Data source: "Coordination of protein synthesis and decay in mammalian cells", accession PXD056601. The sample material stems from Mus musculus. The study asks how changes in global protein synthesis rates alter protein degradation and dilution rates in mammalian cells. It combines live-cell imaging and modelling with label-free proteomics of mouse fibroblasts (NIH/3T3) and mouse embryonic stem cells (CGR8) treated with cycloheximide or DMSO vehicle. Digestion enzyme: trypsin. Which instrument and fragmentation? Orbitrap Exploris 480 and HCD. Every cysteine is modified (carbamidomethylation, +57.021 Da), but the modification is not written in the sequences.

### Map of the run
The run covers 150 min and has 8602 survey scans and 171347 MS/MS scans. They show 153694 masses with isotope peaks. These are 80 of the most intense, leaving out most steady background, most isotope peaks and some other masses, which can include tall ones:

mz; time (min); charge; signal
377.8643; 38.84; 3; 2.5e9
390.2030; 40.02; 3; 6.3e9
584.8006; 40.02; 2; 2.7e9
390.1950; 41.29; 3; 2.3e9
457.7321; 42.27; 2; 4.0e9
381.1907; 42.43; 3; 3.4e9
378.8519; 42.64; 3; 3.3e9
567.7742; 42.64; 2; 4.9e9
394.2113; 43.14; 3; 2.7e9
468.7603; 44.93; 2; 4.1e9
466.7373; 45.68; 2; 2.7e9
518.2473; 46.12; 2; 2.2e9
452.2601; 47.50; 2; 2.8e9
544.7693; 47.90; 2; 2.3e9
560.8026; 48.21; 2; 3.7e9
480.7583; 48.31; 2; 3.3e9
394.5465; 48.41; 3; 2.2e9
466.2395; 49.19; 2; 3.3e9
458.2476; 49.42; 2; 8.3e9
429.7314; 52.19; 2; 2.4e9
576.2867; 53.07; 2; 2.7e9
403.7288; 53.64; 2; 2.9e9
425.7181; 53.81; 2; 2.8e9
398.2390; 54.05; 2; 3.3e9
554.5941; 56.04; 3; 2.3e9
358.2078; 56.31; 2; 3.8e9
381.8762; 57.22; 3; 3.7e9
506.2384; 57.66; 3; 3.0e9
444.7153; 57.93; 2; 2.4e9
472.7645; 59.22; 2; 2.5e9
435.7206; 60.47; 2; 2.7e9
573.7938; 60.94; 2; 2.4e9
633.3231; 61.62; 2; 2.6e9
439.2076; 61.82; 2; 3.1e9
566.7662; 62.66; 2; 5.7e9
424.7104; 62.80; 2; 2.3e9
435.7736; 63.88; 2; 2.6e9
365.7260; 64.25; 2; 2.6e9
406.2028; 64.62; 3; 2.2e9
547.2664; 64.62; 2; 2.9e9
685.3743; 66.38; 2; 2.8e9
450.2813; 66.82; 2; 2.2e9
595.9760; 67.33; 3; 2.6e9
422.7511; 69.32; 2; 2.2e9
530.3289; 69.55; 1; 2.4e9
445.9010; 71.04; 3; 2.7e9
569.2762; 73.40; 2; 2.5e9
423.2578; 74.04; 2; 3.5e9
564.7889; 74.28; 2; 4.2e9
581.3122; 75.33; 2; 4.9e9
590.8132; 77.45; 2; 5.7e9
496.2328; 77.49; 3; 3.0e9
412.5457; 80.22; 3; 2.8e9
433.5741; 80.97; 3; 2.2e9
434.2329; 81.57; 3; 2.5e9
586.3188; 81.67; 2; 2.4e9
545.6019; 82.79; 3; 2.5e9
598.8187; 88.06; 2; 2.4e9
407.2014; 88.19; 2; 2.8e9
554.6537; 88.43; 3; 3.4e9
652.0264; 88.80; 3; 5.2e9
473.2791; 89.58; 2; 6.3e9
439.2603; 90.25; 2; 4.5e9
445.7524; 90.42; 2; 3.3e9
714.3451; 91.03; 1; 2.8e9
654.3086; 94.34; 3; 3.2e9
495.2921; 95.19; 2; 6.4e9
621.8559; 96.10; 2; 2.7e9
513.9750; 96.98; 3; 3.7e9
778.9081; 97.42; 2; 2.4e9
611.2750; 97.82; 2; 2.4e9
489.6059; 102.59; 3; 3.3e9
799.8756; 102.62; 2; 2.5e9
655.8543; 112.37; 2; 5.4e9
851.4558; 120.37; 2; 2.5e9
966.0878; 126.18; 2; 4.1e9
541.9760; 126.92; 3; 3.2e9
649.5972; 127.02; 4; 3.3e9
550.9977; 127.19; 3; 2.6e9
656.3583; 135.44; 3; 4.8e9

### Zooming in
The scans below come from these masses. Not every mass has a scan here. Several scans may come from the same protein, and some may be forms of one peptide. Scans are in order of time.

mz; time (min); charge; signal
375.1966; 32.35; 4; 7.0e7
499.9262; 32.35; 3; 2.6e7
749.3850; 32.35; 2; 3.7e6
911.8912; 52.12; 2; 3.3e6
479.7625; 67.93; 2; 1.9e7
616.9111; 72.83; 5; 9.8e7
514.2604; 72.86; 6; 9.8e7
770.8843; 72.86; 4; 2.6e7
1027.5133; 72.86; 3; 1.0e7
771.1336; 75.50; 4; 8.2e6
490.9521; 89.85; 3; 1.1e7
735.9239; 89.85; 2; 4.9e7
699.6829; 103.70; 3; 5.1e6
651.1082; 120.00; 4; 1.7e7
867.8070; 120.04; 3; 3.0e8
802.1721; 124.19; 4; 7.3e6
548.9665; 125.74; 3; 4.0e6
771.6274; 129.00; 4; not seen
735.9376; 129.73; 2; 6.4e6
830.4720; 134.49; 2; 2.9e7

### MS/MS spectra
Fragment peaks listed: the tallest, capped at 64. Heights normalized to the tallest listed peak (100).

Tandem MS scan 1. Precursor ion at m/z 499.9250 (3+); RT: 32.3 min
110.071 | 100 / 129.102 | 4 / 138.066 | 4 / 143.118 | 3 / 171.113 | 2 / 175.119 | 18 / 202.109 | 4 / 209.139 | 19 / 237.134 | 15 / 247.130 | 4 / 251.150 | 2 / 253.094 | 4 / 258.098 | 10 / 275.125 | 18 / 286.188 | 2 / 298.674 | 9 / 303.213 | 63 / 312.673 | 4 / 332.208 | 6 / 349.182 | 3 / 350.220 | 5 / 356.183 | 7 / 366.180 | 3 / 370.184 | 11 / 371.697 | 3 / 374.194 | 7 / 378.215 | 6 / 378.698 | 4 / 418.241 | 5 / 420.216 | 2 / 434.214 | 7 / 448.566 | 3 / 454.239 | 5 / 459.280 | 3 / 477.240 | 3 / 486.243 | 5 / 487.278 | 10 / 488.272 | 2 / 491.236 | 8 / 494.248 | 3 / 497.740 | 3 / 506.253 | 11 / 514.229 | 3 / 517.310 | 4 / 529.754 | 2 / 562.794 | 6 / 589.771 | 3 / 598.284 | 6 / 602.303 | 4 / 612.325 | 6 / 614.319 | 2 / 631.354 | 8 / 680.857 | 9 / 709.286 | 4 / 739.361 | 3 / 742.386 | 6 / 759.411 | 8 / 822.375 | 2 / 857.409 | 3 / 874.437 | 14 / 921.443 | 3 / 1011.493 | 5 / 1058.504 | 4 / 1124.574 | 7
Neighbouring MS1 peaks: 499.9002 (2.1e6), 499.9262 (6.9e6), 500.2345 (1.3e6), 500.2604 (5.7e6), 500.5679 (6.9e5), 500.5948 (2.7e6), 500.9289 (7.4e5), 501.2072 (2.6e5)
Assigned peaks:
y(1)	175.119
y(2)	303.213
y(3)	418.241
y(4)	517.310
y(5)	631.354
y(6)	759.411
y(7)	874.437
y(8)	1011.493
y(8)++	506.253
y(9)	1124.574
y(9)++	562.794
y(10)++	612.325
y(11)++	680.857
y(11)+++	454.239
b(2)	275.125
b(2)++	138.066
b(3)	374.194
b(4)	487.278
b(5)++	312.673
b(6)	739.361
b(6)++	370.184
b(7)++	434.214
b(8)++	491.236
b(10)++	598.284
y(2)-NH3	286.188
y(5)-NH3	614.319
y(6)-NH3	742.386
y(6)-NH3++	371.697
y(7)-NH3	857.409
y(8)-NH3++	497.740
b(3)-H2O	356.183
b(10)-NH3++	589.771
a(2)	247.130
a(4)	459.280
p-NH3+++	494.248
int HV-CO	209.139
int HV	237.134
int LH	251.150
int HD	253.094
int HVL	350.220
immonium H	110.071
What it could be:
1) HHVLHDQNVDKR (0.99)
From: 2-oxoglutarate dehydrogenase complex component E1 (Ogdh, Q60597)

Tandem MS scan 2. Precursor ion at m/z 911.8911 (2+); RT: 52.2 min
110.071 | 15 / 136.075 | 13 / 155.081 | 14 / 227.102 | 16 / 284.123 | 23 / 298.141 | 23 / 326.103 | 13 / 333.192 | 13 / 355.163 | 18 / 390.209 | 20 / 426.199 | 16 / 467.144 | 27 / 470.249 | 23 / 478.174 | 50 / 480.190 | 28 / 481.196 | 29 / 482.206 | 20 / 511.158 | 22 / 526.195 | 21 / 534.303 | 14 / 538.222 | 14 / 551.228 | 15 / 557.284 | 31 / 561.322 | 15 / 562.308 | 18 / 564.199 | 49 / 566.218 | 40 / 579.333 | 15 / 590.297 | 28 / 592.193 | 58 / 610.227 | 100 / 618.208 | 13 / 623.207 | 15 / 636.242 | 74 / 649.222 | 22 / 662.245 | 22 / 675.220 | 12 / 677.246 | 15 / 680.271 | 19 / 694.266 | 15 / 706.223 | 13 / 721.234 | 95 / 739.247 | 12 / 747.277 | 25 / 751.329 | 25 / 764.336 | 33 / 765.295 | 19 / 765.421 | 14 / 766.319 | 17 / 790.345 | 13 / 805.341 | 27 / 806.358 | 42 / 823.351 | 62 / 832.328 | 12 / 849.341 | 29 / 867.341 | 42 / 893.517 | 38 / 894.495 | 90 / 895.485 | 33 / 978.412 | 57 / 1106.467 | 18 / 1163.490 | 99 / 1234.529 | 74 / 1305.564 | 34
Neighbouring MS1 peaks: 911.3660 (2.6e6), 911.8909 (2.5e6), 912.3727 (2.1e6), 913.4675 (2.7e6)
Assigned peaks:
y(4)	390.209
y(8)	806.358
y(10)	978.412
y(11)	1106.467
y(12)	1163.490
y(13)	1234.529
y(14)	1305.564
y(10)-NH3++	481.196
int GPE	284.123
int PEA	298.141
int AGPE	355.163
int PEAAG	426.199
immonium Y	136.075
What it could be:
1) YAGPEAAGQGDTDAEAGSR (0.99)
From: ATP-dependent RNA helicase DDX51 (Ddx51, Q6P9R1)

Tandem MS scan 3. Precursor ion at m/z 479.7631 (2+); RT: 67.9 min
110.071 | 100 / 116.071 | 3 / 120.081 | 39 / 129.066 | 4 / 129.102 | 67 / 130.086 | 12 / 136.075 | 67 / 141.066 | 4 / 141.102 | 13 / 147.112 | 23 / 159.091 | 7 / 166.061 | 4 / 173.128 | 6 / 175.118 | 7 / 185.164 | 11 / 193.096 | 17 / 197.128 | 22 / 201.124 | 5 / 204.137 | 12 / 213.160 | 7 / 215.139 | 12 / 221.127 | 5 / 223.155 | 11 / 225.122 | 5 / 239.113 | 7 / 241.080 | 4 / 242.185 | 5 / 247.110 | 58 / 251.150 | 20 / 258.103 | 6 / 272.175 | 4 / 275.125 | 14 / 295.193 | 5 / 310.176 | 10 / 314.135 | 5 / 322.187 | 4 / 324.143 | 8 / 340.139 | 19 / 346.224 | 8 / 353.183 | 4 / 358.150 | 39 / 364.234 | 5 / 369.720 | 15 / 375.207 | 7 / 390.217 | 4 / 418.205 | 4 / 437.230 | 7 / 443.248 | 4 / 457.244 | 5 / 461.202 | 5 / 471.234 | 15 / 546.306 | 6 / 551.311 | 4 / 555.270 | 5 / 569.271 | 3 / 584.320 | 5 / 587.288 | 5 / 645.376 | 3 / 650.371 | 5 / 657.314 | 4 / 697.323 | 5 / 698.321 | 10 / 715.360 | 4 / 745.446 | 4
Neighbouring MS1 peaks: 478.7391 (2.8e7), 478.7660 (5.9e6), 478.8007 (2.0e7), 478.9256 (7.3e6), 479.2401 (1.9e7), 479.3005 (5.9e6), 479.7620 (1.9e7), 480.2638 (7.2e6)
Assigned peaks:
y(2)	247.110
y(3)	375.207
y(6)++	369.720
b(3)	358.150
b(4)	471.234
b(5)	584.320
b(3)-H2O	340.139
a(2)	193.096
int HL-CO	223.155
int LK	242.185
int HL	251.150
int HLL	364.234
immonium H	110.071
immonium Y	136.075
What it could be:
1) GYHLLKPM (0.95)
From: Synaptic vesicle membrane protein VAT-1 homolog (Vat1, Q62465)

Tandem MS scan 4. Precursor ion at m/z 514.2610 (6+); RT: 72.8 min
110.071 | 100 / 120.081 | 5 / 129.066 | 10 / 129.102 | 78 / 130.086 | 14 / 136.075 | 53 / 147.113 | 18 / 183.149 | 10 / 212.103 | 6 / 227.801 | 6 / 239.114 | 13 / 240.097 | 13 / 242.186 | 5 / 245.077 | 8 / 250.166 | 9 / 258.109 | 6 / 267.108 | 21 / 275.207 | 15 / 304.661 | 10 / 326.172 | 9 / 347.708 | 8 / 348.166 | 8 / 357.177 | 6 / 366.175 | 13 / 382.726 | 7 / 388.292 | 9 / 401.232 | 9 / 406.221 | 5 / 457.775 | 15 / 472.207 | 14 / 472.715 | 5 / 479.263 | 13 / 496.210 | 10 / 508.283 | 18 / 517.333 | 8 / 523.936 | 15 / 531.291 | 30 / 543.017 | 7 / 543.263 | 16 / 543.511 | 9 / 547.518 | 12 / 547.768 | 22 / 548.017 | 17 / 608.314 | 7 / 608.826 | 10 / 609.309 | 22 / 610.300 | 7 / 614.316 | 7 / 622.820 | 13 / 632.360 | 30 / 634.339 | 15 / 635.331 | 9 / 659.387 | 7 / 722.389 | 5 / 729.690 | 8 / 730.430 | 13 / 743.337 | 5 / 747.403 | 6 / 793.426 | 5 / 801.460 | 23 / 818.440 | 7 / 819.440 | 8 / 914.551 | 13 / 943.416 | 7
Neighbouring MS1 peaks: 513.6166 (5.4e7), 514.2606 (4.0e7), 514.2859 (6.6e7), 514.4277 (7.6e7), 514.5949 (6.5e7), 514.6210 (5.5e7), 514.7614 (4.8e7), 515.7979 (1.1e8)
Assigned peaks:
y(1)	147.113
y(2)	275.207
y(3)	388.292
y(4)	517.333
y(5)	632.360
b(2)	267.108
b(3)	366.175
b(4)	479.263
b(11)++	622.820
b(14)+++	523.936
b(19)+++	729.690
y(1)-H2O	129.102
y(1)-NH3	130.086
y(4)-H2O++	250.166
b(3)-H2O	348.166
b(11)-NH3++	614.316
a(2)	239.114
int LK	242.186
int DE	245.077
int PID	326.172
immonium H	110.071
immonium Y	136.075
What it could be:
1) HEVLKENGVTHPIDYHTTDYVDEIKK (0.90)
From: Synaptic vesicle membrane protein VAT-1 homolog (Vat1, Q62465)

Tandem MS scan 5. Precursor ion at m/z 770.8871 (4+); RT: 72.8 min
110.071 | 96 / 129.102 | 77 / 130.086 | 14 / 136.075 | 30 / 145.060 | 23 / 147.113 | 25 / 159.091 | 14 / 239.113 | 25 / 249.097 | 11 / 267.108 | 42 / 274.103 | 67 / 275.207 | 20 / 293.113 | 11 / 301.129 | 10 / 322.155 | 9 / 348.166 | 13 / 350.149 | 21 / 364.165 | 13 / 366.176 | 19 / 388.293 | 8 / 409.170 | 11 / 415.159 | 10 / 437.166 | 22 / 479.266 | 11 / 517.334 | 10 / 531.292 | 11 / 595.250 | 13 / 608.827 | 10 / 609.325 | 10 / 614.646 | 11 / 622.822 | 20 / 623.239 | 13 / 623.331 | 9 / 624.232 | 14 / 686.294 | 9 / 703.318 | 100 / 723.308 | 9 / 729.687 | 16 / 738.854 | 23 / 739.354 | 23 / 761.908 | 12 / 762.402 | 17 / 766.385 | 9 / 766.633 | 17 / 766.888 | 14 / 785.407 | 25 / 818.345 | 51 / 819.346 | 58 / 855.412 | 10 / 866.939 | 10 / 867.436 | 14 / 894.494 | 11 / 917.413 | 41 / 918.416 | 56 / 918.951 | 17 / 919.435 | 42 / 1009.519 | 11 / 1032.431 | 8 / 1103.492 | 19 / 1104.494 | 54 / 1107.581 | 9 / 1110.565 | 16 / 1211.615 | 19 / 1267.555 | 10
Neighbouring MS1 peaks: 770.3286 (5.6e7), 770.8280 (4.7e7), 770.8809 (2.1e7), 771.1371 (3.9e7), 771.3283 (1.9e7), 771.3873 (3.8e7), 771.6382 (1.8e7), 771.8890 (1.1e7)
Same neutral mass as scan 4, in a different charge state and at about the same time. The peaks in common include that scan's b(3), b(4), b(11)++, b(19)+++, y(1), y(2), y(3) and y(4).
Assigned peaks:
y(1)	147.113
y(2)	275.207
y(3)	388.293
y(4)	517.334
y(7)	894.494
y(8)	1009.519
y(9)	1110.565
y(10)	1211.615
y(15)++	918.951
b(2)	267.108
b(3)	366.176
b(4)	479.266
b(10)	1107.581
b(11)++	622.822
b(14)++	785.407
b(15)++	866.939
b(19)+++	729.687
b(22)+++	855.412
y(1)-H2O	129.102
y(1)-NH3	130.086
b(2)-H2O	249.097
b(3)-H2O	348.166
a(2)	239.113
p-H2O++++	766.385
p-NH3++++	766.633
immonium H	110.071
immonium Y	136.075
p-NH3++++ isotope	766.888
b(15)++ isotope	867.436
What it could be:
1) HEVLKENGVTHPIDYHTTDYVDEIKK (0.99)
From: Synaptic vesicle membrane protein VAT-1 homolog (Vat1, Q62465)
Looks chimeric with: SGEYWVDPNQGCK (2+, m/z 770.33): b(2) 145.060, b(3) 274.103, y(3) 364.165, b(4) 437.166, y(6) 703.318, y(7) 818.345, y(8) 917.413, y(9) 1103.492

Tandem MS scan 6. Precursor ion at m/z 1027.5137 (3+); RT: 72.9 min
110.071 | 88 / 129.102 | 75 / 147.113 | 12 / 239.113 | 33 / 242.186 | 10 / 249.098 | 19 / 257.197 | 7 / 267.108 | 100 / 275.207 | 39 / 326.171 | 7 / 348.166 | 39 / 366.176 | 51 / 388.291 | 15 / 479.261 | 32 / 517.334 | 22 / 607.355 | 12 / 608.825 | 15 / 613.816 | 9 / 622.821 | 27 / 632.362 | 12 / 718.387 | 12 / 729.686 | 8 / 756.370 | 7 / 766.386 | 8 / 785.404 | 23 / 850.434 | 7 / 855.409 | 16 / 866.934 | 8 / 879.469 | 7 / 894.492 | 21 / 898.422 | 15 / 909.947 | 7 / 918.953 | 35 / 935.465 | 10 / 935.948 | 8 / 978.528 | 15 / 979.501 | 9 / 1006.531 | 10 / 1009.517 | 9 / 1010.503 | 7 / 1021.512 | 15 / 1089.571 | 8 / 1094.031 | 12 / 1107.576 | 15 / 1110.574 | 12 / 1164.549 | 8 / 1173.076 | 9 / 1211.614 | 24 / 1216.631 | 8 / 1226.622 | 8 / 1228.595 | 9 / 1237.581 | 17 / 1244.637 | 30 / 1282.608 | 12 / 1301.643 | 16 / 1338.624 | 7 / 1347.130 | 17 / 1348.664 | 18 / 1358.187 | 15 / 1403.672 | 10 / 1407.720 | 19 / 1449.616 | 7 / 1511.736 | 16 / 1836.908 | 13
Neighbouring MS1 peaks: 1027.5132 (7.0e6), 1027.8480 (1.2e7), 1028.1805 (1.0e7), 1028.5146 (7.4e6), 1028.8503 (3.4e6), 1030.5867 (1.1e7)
Same neutral mass as scan 5, at another charge and at about the same time. Shared peaks include scan 5's y(2), y(3), y(4), y(7), y(8), y(9), y(10) and y(15)++.
Assigned peaks:
y(1)	147.113
y(2)	275.207
y(3)	388.291
y(4)	517.334
y(5)	632.362
y(7)	894.492
y(8)	1009.517
y(9)	1110.574
y(10)	1211.614
y(11)	1348.664
y(12)	1511.736
y(12)++	756.370
y(15)	1836.908
y(15)++	918.953
y(20)++	1173.076
y(21)++	1237.581
y(22)++	1301.643
y(23)++	1358.187
y(24)++	1407.720
b(2)	267.108
b(3)	366.176
b(4)	479.261
b(5)	607.355
b(7)	850.434
b(9)	1006.531
b(10)	1107.576
b(11)	1244.637
b(11)++	622.821
b(14)++	785.404
b(15)++	866.934
b(16)++	935.465
b(19)++	1094.031
b(22)++	1282.608
b(23)++	1347.130
b(24)++	1403.672
y(1)-H2O	129.102
y(2)-H2O	257.197
y(15)-H2O++	909.947
y(20)-NH3++	1164.549
y(21)-H2O++	1228.595
b(2)-H2O	249.098
b(3)-H2O	348.166
b(6)-H2O	718.387
b(10)-H2O	1089.571
b(11)-H2O	1226.622
b(11)-H2O++	613.816
b(23)-NH3++	1338.624
a(2)	239.113
p-H2O+++	1021.512
int LK	242.186
int PID	326.171
immonium H	110.071
What it could be:
1) HEVLKENGVTHPIDYHTTDYVDEIKK (0.99)
From: Synaptic vesicle membrane protein VAT-1 homolog (Vat1, Q62465)

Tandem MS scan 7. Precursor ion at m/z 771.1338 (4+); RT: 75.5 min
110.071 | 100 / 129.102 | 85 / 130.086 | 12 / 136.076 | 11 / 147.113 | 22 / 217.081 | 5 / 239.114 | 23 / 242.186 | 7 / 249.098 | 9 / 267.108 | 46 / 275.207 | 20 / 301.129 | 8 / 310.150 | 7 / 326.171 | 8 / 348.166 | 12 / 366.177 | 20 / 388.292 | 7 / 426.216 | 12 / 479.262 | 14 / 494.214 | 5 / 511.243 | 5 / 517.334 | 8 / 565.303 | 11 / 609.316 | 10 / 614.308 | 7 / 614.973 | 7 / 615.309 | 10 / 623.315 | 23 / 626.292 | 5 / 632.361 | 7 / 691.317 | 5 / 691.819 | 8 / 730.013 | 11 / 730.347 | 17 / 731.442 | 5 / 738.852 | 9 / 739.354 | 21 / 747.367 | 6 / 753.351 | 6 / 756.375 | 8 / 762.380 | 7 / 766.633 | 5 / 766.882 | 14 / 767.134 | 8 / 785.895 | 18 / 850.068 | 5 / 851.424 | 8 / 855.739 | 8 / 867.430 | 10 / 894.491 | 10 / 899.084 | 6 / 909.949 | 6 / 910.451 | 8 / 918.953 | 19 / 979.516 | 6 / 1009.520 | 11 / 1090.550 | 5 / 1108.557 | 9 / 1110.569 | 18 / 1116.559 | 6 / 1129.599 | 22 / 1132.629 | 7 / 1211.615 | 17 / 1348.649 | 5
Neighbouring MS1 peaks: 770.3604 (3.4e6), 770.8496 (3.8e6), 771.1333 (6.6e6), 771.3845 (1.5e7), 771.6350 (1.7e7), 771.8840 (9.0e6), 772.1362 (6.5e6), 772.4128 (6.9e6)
Compared with scan 4, this peptide measures about 0.98 Da heavier. The peaks in common include scan 4's b(2), b(3), b(4), y(1), y(2), y(3), y(4) and y(5). Shifted by that mass, divided by the ion's charge: scan 4's b(11)++ to 623.315, b(19)+++ to 730.013.
Assigned peaks:
y(1)	147.113
y(2)	275.207
y(3)	388.292
y(4)	517.334
y(5)	632.361
y(7)	894.491
y(8)	1009.520
y(9)	1110.569
y(10)	1211.615
y(12)++	756.375
y(15)++	918.953
b(2)	267.108
b(3)	366.177
b(4)	479.262
b(7)	851.424
b(7)++	426.216
b(10)	1108.557
b(11)++	623.315
b(14)++	785.895
b(15)++	867.430
b(19)+++	730.013
b(22)+++	855.739
y(1)-H2O	129.102
y(1)-NH3	130.086
y(12)-H2O++	747.367
y(15)-H2O++	909.949
b(2)-H2O	249.098
b(3)-H2O	348.166
b(10)-H2O	1090.550
b(11)-H2O++	614.308
a(2)	239.114
p-H2O++++	766.633
p-NH3++++	766.882
int TD	217.081
int LK	242.186
int YH	301.129
int PID	326.171
int PIDYH	626.292
immonium H	110.071
immonium Y	136.076
b(19)+++ isotope	730.347
p-NH3++++ isotope	767.134
y(15)-H2O++ isotope	910.451
What it could be:
1) HEVLKEN[Deamidated]GVTHPIDYHTTDYVDEIKK (0.95)
From: Synaptic vesicle membrane protein VAT-1 homolog (Vat1, Q62465)

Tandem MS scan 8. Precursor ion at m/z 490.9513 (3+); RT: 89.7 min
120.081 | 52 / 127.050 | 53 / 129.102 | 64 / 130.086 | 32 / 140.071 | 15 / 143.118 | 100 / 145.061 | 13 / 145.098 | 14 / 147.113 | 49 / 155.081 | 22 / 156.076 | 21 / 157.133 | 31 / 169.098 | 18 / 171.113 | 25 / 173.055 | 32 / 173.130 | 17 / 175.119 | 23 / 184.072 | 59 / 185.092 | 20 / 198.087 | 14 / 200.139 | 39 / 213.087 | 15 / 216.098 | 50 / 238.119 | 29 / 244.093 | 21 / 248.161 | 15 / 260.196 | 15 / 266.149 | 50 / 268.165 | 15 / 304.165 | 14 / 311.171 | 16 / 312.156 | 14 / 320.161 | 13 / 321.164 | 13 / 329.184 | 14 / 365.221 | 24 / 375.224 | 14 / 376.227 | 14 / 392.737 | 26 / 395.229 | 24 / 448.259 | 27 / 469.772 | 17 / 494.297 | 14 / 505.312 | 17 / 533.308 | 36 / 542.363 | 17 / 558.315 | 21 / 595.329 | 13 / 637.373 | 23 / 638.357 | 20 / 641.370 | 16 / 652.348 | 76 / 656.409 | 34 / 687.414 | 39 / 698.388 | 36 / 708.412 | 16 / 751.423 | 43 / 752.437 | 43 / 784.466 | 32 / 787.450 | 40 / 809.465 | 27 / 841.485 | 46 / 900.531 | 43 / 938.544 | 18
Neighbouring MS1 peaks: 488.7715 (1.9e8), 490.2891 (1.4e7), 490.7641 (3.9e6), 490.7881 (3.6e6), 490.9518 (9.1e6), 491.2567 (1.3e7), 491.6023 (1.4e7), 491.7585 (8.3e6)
Assigned peaks:
y(1)	175.119
y(6)	687.414
y(7)	784.466
y(7)++	392.737
y(8)	841.485
y(9)	938.544
y(9)++	469.772
b(2)	169.098
b(3)	268.165
b(4)	365.221
b(6)	533.308
a(6)	505.312
What it could be:
1) PAVPPAPGPGQLTLR (0.99)
From: Synaptic vesicle membrane protein VAT-1 homolog (Vat1, Q62465)

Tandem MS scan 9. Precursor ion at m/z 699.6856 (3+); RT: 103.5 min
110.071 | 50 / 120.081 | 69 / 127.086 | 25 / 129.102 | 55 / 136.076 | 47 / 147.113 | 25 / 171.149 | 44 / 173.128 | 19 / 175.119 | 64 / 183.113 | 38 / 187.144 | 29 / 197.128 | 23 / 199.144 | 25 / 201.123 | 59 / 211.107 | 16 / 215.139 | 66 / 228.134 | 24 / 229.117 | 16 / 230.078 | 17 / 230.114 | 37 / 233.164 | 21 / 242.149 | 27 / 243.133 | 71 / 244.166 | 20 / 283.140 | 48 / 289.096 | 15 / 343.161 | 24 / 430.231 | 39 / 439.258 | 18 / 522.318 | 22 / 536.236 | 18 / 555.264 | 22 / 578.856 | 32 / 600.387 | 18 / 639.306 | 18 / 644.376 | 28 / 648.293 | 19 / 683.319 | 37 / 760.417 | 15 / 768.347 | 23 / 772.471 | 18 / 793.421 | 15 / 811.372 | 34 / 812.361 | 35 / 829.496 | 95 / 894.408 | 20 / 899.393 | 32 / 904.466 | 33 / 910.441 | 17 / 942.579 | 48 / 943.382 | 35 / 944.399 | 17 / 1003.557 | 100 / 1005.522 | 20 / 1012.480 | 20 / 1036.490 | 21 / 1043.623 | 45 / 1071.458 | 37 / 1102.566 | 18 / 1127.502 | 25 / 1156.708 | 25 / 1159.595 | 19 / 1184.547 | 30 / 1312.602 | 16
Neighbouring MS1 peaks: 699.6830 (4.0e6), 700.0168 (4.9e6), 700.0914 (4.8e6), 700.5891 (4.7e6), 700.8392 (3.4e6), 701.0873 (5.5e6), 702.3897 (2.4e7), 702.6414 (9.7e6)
Assigned peaks:
y(1)	175.119
y(5)	600.387
y(6)	760.417
y(8)	904.466
y(9)	1005.522
y(10)	1102.566
y(11)	1159.595
b(2)	199.144
a(2)	171.149
immonium F	120.081
immonium Y	136.076
What it could be:
1) VVAAAFYSEGPTGSCALLQR (0.90)
From: ATP-dependent RNA helicase DDX51 (Ddx51, Q6P9R1)

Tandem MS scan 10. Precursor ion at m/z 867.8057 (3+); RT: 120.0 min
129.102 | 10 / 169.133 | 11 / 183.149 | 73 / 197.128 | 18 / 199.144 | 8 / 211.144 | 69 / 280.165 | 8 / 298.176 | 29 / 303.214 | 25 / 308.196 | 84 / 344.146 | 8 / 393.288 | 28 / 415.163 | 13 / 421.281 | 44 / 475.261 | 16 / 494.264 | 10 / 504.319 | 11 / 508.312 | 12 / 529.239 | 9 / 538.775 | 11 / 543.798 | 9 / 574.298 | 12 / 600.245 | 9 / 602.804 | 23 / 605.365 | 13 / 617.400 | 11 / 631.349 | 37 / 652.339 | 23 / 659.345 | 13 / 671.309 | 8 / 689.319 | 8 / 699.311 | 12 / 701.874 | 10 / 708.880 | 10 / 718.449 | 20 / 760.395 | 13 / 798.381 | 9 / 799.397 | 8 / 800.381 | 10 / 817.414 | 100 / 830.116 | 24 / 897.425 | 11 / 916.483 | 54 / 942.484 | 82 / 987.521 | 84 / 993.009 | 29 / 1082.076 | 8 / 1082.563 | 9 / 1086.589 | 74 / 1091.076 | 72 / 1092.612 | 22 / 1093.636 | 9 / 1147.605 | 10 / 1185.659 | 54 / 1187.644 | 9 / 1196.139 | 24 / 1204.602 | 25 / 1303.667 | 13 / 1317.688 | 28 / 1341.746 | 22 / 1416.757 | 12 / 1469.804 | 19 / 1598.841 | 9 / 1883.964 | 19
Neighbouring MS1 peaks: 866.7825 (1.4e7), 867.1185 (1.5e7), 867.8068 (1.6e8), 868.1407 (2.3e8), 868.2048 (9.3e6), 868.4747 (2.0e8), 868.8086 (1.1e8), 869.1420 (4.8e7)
Assigned peaks:
y(2)	303.214
y(4)	475.261
y(6)	631.349
y(7)	760.395
y(8)	817.414
y(9)	916.483
y(10)	987.521
y(10)++	494.264
y(11)	1086.589
y(11)++	543.798
y(12)	1185.659
y(14)	1341.746
y(16)	1469.804
y(17)	1598.841
y(20)	1883.964
y(20)++	942.484
y(21)++	993.009
y(23)++	1091.076
y(24)++	1147.605
y(25)++	1196.139
y(26)+++	830.116
b(2)	211.144
b(3)	308.196
b(4)	421.281
b(6)	617.400
b(7)	718.449
b(14)	1317.688
b(15)	1416.757
y(1)-H2O	129.102
y(8)-NH3	800.381
y(23)-NH3++	1082.563
a(2)	183.149
a(4)	393.288
int PV-CO	169.133
int PV	197.128
int VV	199.144
int PVT-H2O	280.165
int PVT	298.176
int PGME	415.163
int PPLPV	504.319
int PLPVT	508.312
int PPLPVT	605.365
What it could be:
1) LPPLPVTPGMEGAGVVVAVGEGVGDRK (0.98)
From: Synaptic vesicle membrane protein VAT-1 homolog (Vat1, Q62465)

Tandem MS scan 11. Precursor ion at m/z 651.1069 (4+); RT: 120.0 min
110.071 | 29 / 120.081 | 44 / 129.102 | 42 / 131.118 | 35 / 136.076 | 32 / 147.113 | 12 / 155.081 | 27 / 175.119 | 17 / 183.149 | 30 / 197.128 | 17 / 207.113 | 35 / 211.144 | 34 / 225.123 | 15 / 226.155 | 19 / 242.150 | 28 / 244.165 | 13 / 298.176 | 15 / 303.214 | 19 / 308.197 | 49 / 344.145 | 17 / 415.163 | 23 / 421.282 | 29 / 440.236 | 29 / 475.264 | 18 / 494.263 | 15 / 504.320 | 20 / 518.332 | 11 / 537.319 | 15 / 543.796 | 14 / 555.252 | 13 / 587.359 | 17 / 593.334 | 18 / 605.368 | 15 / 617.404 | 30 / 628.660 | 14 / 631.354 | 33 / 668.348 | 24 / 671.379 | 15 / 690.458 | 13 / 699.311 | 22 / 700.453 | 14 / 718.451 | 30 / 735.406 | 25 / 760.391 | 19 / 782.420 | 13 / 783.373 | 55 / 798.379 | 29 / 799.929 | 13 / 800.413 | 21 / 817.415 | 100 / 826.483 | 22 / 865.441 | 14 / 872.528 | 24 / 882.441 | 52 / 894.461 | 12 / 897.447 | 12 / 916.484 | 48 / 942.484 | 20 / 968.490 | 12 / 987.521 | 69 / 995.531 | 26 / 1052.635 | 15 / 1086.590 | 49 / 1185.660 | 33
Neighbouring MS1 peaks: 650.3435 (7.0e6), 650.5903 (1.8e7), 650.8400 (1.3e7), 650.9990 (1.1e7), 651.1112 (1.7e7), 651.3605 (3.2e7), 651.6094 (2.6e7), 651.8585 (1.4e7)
Same neutral mass as scan 10, in a different charge state and at about the same time. Shared peaks include scan 10's y(8), y(9), y(10), y(10)++, y(11), y(11)++, y(12) and y(20)++.
Assigned peaks:
y(1)	147.113
y(2)	303.214
y(4)	475.264
y(6)	631.354
y(7)	760.391
y(8)	817.415
y(9)	916.484
y(10)	987.521
y(10)++	494.263
y(11)	1086.590
y(11)++	543.796
y(12)	1185.660
y(12)++	593.334
y(14)++	671.379
y(16)++	735.406
y(17)++	799.929
y(18)++	865.441
y(20)++	942.484
y(20)+++	628.660
b(2)	211.144
b(3)	308.197
b(4)	421.282
b(5)	518.332
b(6)	617.404
b(7)	718.451
b(9)	872.528
y(1)-H2O	129.102
a(2)	183.149
a(7)	690.458
int PG	155.081
int PV	197.128
int PVT	298.176
int PGME	415.163
int PPLPV	504.320
int PPLPVT	605.368
What it could be:
1) LPPLPVTPGMEGAGVVVAVGEGVGDRK (0.99)
From: Synaptic vesicle membrane protein VAT-1 homolog (Vat1, Q62465)

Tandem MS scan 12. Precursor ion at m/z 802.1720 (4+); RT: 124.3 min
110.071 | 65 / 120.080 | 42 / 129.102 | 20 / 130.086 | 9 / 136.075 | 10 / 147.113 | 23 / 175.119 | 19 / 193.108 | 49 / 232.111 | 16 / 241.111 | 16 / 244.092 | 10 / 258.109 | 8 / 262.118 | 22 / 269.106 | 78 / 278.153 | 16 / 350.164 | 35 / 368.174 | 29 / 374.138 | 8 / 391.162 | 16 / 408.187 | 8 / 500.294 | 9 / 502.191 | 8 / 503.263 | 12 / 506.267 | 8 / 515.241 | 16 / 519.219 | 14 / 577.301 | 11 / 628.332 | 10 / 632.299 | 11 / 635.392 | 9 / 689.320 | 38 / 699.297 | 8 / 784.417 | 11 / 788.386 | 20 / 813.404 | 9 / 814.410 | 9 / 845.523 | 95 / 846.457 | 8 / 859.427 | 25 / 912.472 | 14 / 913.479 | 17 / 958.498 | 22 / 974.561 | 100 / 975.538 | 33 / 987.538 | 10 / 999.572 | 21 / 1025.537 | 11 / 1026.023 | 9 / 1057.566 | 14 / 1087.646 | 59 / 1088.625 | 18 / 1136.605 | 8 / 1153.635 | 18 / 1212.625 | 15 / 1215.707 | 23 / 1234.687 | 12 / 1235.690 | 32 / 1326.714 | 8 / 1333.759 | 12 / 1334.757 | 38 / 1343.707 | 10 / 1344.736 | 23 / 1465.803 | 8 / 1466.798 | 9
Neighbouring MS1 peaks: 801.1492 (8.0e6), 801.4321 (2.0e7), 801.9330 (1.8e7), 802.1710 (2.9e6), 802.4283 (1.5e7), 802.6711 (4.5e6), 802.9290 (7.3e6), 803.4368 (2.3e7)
Assigned peaks:
y(1)	175.119
y(5)	503.263
y(6)	632.299
y(7)	689.320
y(8)	788.386
y(9)	859.427
y(10)	958.498
y(11)	1057.566
b(7)	846.457
b(10)	1153.635
b(20)++	1025.537
b(10)-NH3	1136.605
b(27)-NH3++	1343.707
immonium Y	136.075
What it could be:
1) QGLYDRLPPLPVTPGMEGAGVVVAVGEGVGDR (0.90)
From: Synaptic vesicle membrane protein VAT-1 homolog (Vat1, Q62465)
Looks chimeric with: HMVFLGGAVLADIMK (2+, m/z 801.43): y(1) 147.113, b(2) 269.106, y(2) 278.153, b(3) 368.174, y(4) 506.267, b(4) 515.241, y(5) 577.301, b(5) 628.332, b(8) 813.404, b(9) 912.472, y(12) 1234.687, y(13) 1333.759

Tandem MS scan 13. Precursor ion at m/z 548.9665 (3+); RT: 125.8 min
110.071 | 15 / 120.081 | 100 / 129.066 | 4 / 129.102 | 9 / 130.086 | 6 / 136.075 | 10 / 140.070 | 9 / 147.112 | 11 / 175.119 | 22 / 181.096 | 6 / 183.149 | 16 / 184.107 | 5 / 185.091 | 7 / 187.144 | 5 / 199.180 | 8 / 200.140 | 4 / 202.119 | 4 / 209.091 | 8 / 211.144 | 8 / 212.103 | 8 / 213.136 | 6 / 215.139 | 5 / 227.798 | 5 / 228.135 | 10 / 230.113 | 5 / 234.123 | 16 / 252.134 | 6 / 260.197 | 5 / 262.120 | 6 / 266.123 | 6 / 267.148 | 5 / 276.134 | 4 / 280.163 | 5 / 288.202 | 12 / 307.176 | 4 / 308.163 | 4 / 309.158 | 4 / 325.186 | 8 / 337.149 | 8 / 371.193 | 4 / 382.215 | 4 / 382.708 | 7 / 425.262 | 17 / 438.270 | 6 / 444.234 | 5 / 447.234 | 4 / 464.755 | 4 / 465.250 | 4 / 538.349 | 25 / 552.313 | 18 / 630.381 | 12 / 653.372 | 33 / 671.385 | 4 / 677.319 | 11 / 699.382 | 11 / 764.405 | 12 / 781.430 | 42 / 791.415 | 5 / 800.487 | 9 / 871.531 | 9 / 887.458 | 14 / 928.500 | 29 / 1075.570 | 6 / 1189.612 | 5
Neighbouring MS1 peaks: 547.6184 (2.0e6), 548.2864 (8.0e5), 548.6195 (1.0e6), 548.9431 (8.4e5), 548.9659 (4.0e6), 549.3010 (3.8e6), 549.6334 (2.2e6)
Assigned peaks:
y(1)	175.119
y(2)	288.202
y(3)	425.262
y(3)++	213.136
y(4)	538.349
y(5)	653.372
y(6)	781.430
y(7)	928.500
y(7)++	464.755
y(8)	1075.570
y(9)	1189.612
b(2)	230.113
y(6)-NH3	764.405
y(6)-H2O++	382.215
y(6)-NH3++	382.708
b(2)-H2O	212.103
b(3)-H2O	325.186
b(4)-H2O	438.270
b(5)-H2O	552.313
b(6)-H2O	699.382
a(2)	202.119
int TL-CO	187.144
int LN-CO	200.140
int TL	215.139
int LN	228.135
int NF-CO	234.123
int NF	262.120
int FQ	276.134
immonium H	110.071
immonium F	120.081
What it could be:
1) QTLLNFFQDLHIR (0.99)
From: Protein OSCP1 (Oscp1, Q8BHW2)

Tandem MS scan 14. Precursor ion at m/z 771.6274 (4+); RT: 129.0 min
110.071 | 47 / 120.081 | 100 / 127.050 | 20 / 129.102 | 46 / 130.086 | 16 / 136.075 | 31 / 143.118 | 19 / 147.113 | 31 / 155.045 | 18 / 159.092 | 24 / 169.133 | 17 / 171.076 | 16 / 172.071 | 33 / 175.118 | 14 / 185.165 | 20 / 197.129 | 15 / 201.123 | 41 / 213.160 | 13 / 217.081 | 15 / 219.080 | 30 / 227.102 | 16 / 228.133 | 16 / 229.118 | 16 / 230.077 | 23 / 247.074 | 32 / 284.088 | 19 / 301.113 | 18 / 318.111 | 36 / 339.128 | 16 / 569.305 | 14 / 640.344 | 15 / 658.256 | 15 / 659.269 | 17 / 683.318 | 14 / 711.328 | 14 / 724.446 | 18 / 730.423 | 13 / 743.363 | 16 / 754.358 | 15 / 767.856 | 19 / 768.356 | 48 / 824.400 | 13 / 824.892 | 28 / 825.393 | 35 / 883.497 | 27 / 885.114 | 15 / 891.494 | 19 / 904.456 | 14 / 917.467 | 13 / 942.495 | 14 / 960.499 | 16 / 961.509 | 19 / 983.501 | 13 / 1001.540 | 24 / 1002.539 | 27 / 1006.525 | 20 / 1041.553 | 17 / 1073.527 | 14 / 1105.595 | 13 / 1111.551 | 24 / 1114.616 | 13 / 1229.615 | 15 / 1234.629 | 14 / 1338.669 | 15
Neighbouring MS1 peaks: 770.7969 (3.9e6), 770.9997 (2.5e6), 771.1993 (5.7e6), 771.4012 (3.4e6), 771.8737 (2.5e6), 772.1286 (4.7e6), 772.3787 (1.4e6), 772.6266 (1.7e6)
Assigned peaks:
y(1)	147.113
y(8)	891.494
y(9)	1006.525
y(10)	1105.595
y(11)	1234.629
b(2)	172.071
b(3)	301.113
y(1)-H2O	129.102
y(1)-NH3	130.086
b(2)-NH3	155.045
b(3)-NH3	284.088
immonium F	120.081
What it could be:
1) GNEMSEVLRDFPELTMEVDGKVESIMK (0.90)
From: V-type proton ATPase catalytic subunit A (Atp6v1a, P50516)

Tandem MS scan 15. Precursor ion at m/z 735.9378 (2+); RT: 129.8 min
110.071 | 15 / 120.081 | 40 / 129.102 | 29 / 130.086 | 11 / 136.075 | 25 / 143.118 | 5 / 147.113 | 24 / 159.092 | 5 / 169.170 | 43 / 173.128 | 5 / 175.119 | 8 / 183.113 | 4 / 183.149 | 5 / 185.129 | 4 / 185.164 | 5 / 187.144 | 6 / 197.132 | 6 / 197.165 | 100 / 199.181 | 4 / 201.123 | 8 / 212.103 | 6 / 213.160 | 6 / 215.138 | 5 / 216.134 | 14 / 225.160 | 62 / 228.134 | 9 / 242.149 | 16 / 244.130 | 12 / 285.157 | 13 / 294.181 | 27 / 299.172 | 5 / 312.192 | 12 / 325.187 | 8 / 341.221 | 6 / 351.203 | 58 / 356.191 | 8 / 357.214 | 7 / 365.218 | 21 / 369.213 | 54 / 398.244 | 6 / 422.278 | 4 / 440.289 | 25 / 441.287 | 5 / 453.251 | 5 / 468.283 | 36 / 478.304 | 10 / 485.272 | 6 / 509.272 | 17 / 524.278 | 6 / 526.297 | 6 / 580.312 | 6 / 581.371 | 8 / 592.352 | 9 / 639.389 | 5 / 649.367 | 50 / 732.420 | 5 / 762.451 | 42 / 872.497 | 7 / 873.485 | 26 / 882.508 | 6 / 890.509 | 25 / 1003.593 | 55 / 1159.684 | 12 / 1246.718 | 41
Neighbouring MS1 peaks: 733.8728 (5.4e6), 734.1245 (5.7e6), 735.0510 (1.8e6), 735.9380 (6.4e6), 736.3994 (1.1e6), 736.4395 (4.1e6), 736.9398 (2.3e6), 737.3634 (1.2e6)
Assigned peaks:
y(1)	147.113
y(2)	294.181
b(2)	242.149
b(3)	299.172
b(4)	356.191
y(1)-H2O	129.102
y(1)-NH3	130.086
immonium H	110.071
immonium F	120.081
What it could be:
1) QLGGRIHSKSIFK (0.65)
From: Potassium channel tetramerisation domain containing 18 (Kctd18, E0CZ26), if the peptide is right

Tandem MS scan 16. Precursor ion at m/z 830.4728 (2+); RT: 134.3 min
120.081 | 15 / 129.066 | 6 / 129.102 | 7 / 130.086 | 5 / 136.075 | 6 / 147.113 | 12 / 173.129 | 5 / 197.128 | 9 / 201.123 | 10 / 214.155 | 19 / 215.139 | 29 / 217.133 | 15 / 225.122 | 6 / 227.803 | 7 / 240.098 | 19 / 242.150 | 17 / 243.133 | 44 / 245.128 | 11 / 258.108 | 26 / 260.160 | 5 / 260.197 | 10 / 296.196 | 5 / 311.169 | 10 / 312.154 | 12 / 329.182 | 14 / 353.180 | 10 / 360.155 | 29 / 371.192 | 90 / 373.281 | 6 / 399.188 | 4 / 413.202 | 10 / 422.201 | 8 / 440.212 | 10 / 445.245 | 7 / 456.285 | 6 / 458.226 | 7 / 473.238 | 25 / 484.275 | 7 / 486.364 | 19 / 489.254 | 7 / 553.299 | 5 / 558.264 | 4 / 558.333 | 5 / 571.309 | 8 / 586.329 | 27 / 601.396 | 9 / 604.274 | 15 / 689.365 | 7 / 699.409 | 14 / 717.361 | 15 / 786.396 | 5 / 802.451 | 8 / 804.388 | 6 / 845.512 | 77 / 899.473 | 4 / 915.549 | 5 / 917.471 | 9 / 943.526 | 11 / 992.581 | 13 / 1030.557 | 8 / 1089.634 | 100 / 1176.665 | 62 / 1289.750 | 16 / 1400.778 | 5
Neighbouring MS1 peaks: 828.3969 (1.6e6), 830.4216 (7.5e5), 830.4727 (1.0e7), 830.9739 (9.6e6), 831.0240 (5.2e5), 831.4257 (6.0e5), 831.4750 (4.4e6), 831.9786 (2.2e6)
Assigned peaks:
y(1)	147.113
y(2)	260.197
y(3)	373.281
y(4)	486.364
y(5)	601.396
y(7)	845.512
y(8)	992.581
y(9)	1089.634
y(10)	1176.665
y(11)	1289.750
b(2)	243.133
b(3)	371.192
b(4)	484.275
b(5)	571.309
y(1)-H2O	129.102
y(1)-NH3	130.086
y(12)-NH3	1400.778
b(2)-H2O	225.122
b(3)-H2O	353.180
b(5)-H2O	553.299
a(2)	215.139
int LS-CO	173.129
int LS	201.123
int QL-CO	214.155
int PF-CO	217.133
int EQ-H2O	240.098
int QL	242.150
int PF	245.128
int EQ	258.108
int QLS-H2O	311.169
int QLS	329.182
int PFD	360.155
int LSPF	445.245
int EQLS	458.226
int PFDL	473.238
int PFPFD	604.274
int PFDLLL	699.409
int PFPFDL	717.361
immonium F	120.081
What it could be:
1) IEQLSPFPFDLLLK (0.99)
From: 2-oxoglutarate dehydrogenase complex component E1 (Ogdh, Q60597)

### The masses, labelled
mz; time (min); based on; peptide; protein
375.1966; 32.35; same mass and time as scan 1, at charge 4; HHVLHDQNVDKR; Ogdh
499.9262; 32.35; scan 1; HHVLHDQNVDKR; Ogdh
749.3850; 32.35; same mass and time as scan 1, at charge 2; HHVLHDQNVDKR; Ogdh
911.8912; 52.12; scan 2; YAGPEAAGQGDTDAEAGSR; Ddx51
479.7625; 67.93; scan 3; GYHLLKPM; Vat1
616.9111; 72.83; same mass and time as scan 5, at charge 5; HEVLKENGVTHPIDYHTTDYVDEIKK; Vat1
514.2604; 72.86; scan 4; HEVLKENGVTHPIDYHTTDYVDEIKK; Vat1
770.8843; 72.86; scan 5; HEVLKENGVTHPIDYHTTDYVDEIKK; Vat1
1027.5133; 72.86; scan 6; HEVLKENGVTHPIDYHTTDYVDEIKK; Vat1
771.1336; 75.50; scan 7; HEVLKEN[Deamidated]GVTHPIDYHTTDYVDEIKK; Vat1
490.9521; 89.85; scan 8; PAVPPAPGPGQLTLR; Vat1
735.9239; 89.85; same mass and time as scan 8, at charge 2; PAVPPAPGPGQLTLR; Vat1
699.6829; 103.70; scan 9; VVAAAFYSEGPTGSCALLQR; Ddx51
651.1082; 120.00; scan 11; LPPLPVTPGMEGAGVVVAVGEGVGDRK; Vat1
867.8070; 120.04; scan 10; LPPLPVTPGMEGAGVVVAVGEGVGDRK; Vat1
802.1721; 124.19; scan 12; QGLYDRLPPLPVTPGMEGAGVVVAVGEGVGDR; Vat1
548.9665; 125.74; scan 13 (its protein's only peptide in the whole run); QTLLNFFQDLHIR; Oscp1 (rests on one peptide)
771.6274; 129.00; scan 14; GNEMSEVLRDFPELTMEVDGKVESIMK; Atp6v1a
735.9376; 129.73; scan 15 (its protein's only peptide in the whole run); QLGGRIHSKSIFK (uncertain); Kctd18, if the peptide is right (rests on one peptide)
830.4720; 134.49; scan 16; IEQLSPFPFDLLLK; Ogdh

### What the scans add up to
- Scans 1 and 16: 2 peptides of 2-oxoglutarate dehydrogenase complex component E1 (Ogdh, Q60597). These scans cover residues 687-698 and 930-943 of its 1023 residues.
- Scans 2 and 9: 2 peptides of ATP-dependent RNA helicase DDX51 (Ddx51, Q6P9R1). These scans cover residues 9-27 and 360-379 of its 639 residues.
- Scans 3, 4, 5, 6, 7, 8, 10, 11 and 12: 5 peptides of Synaptic vesicle membrane protein VAT-1 homolog (Vat1, Q62465). These scans cover residues 81-95, 110-142, 239-264 and 285-292 of its 406 residues.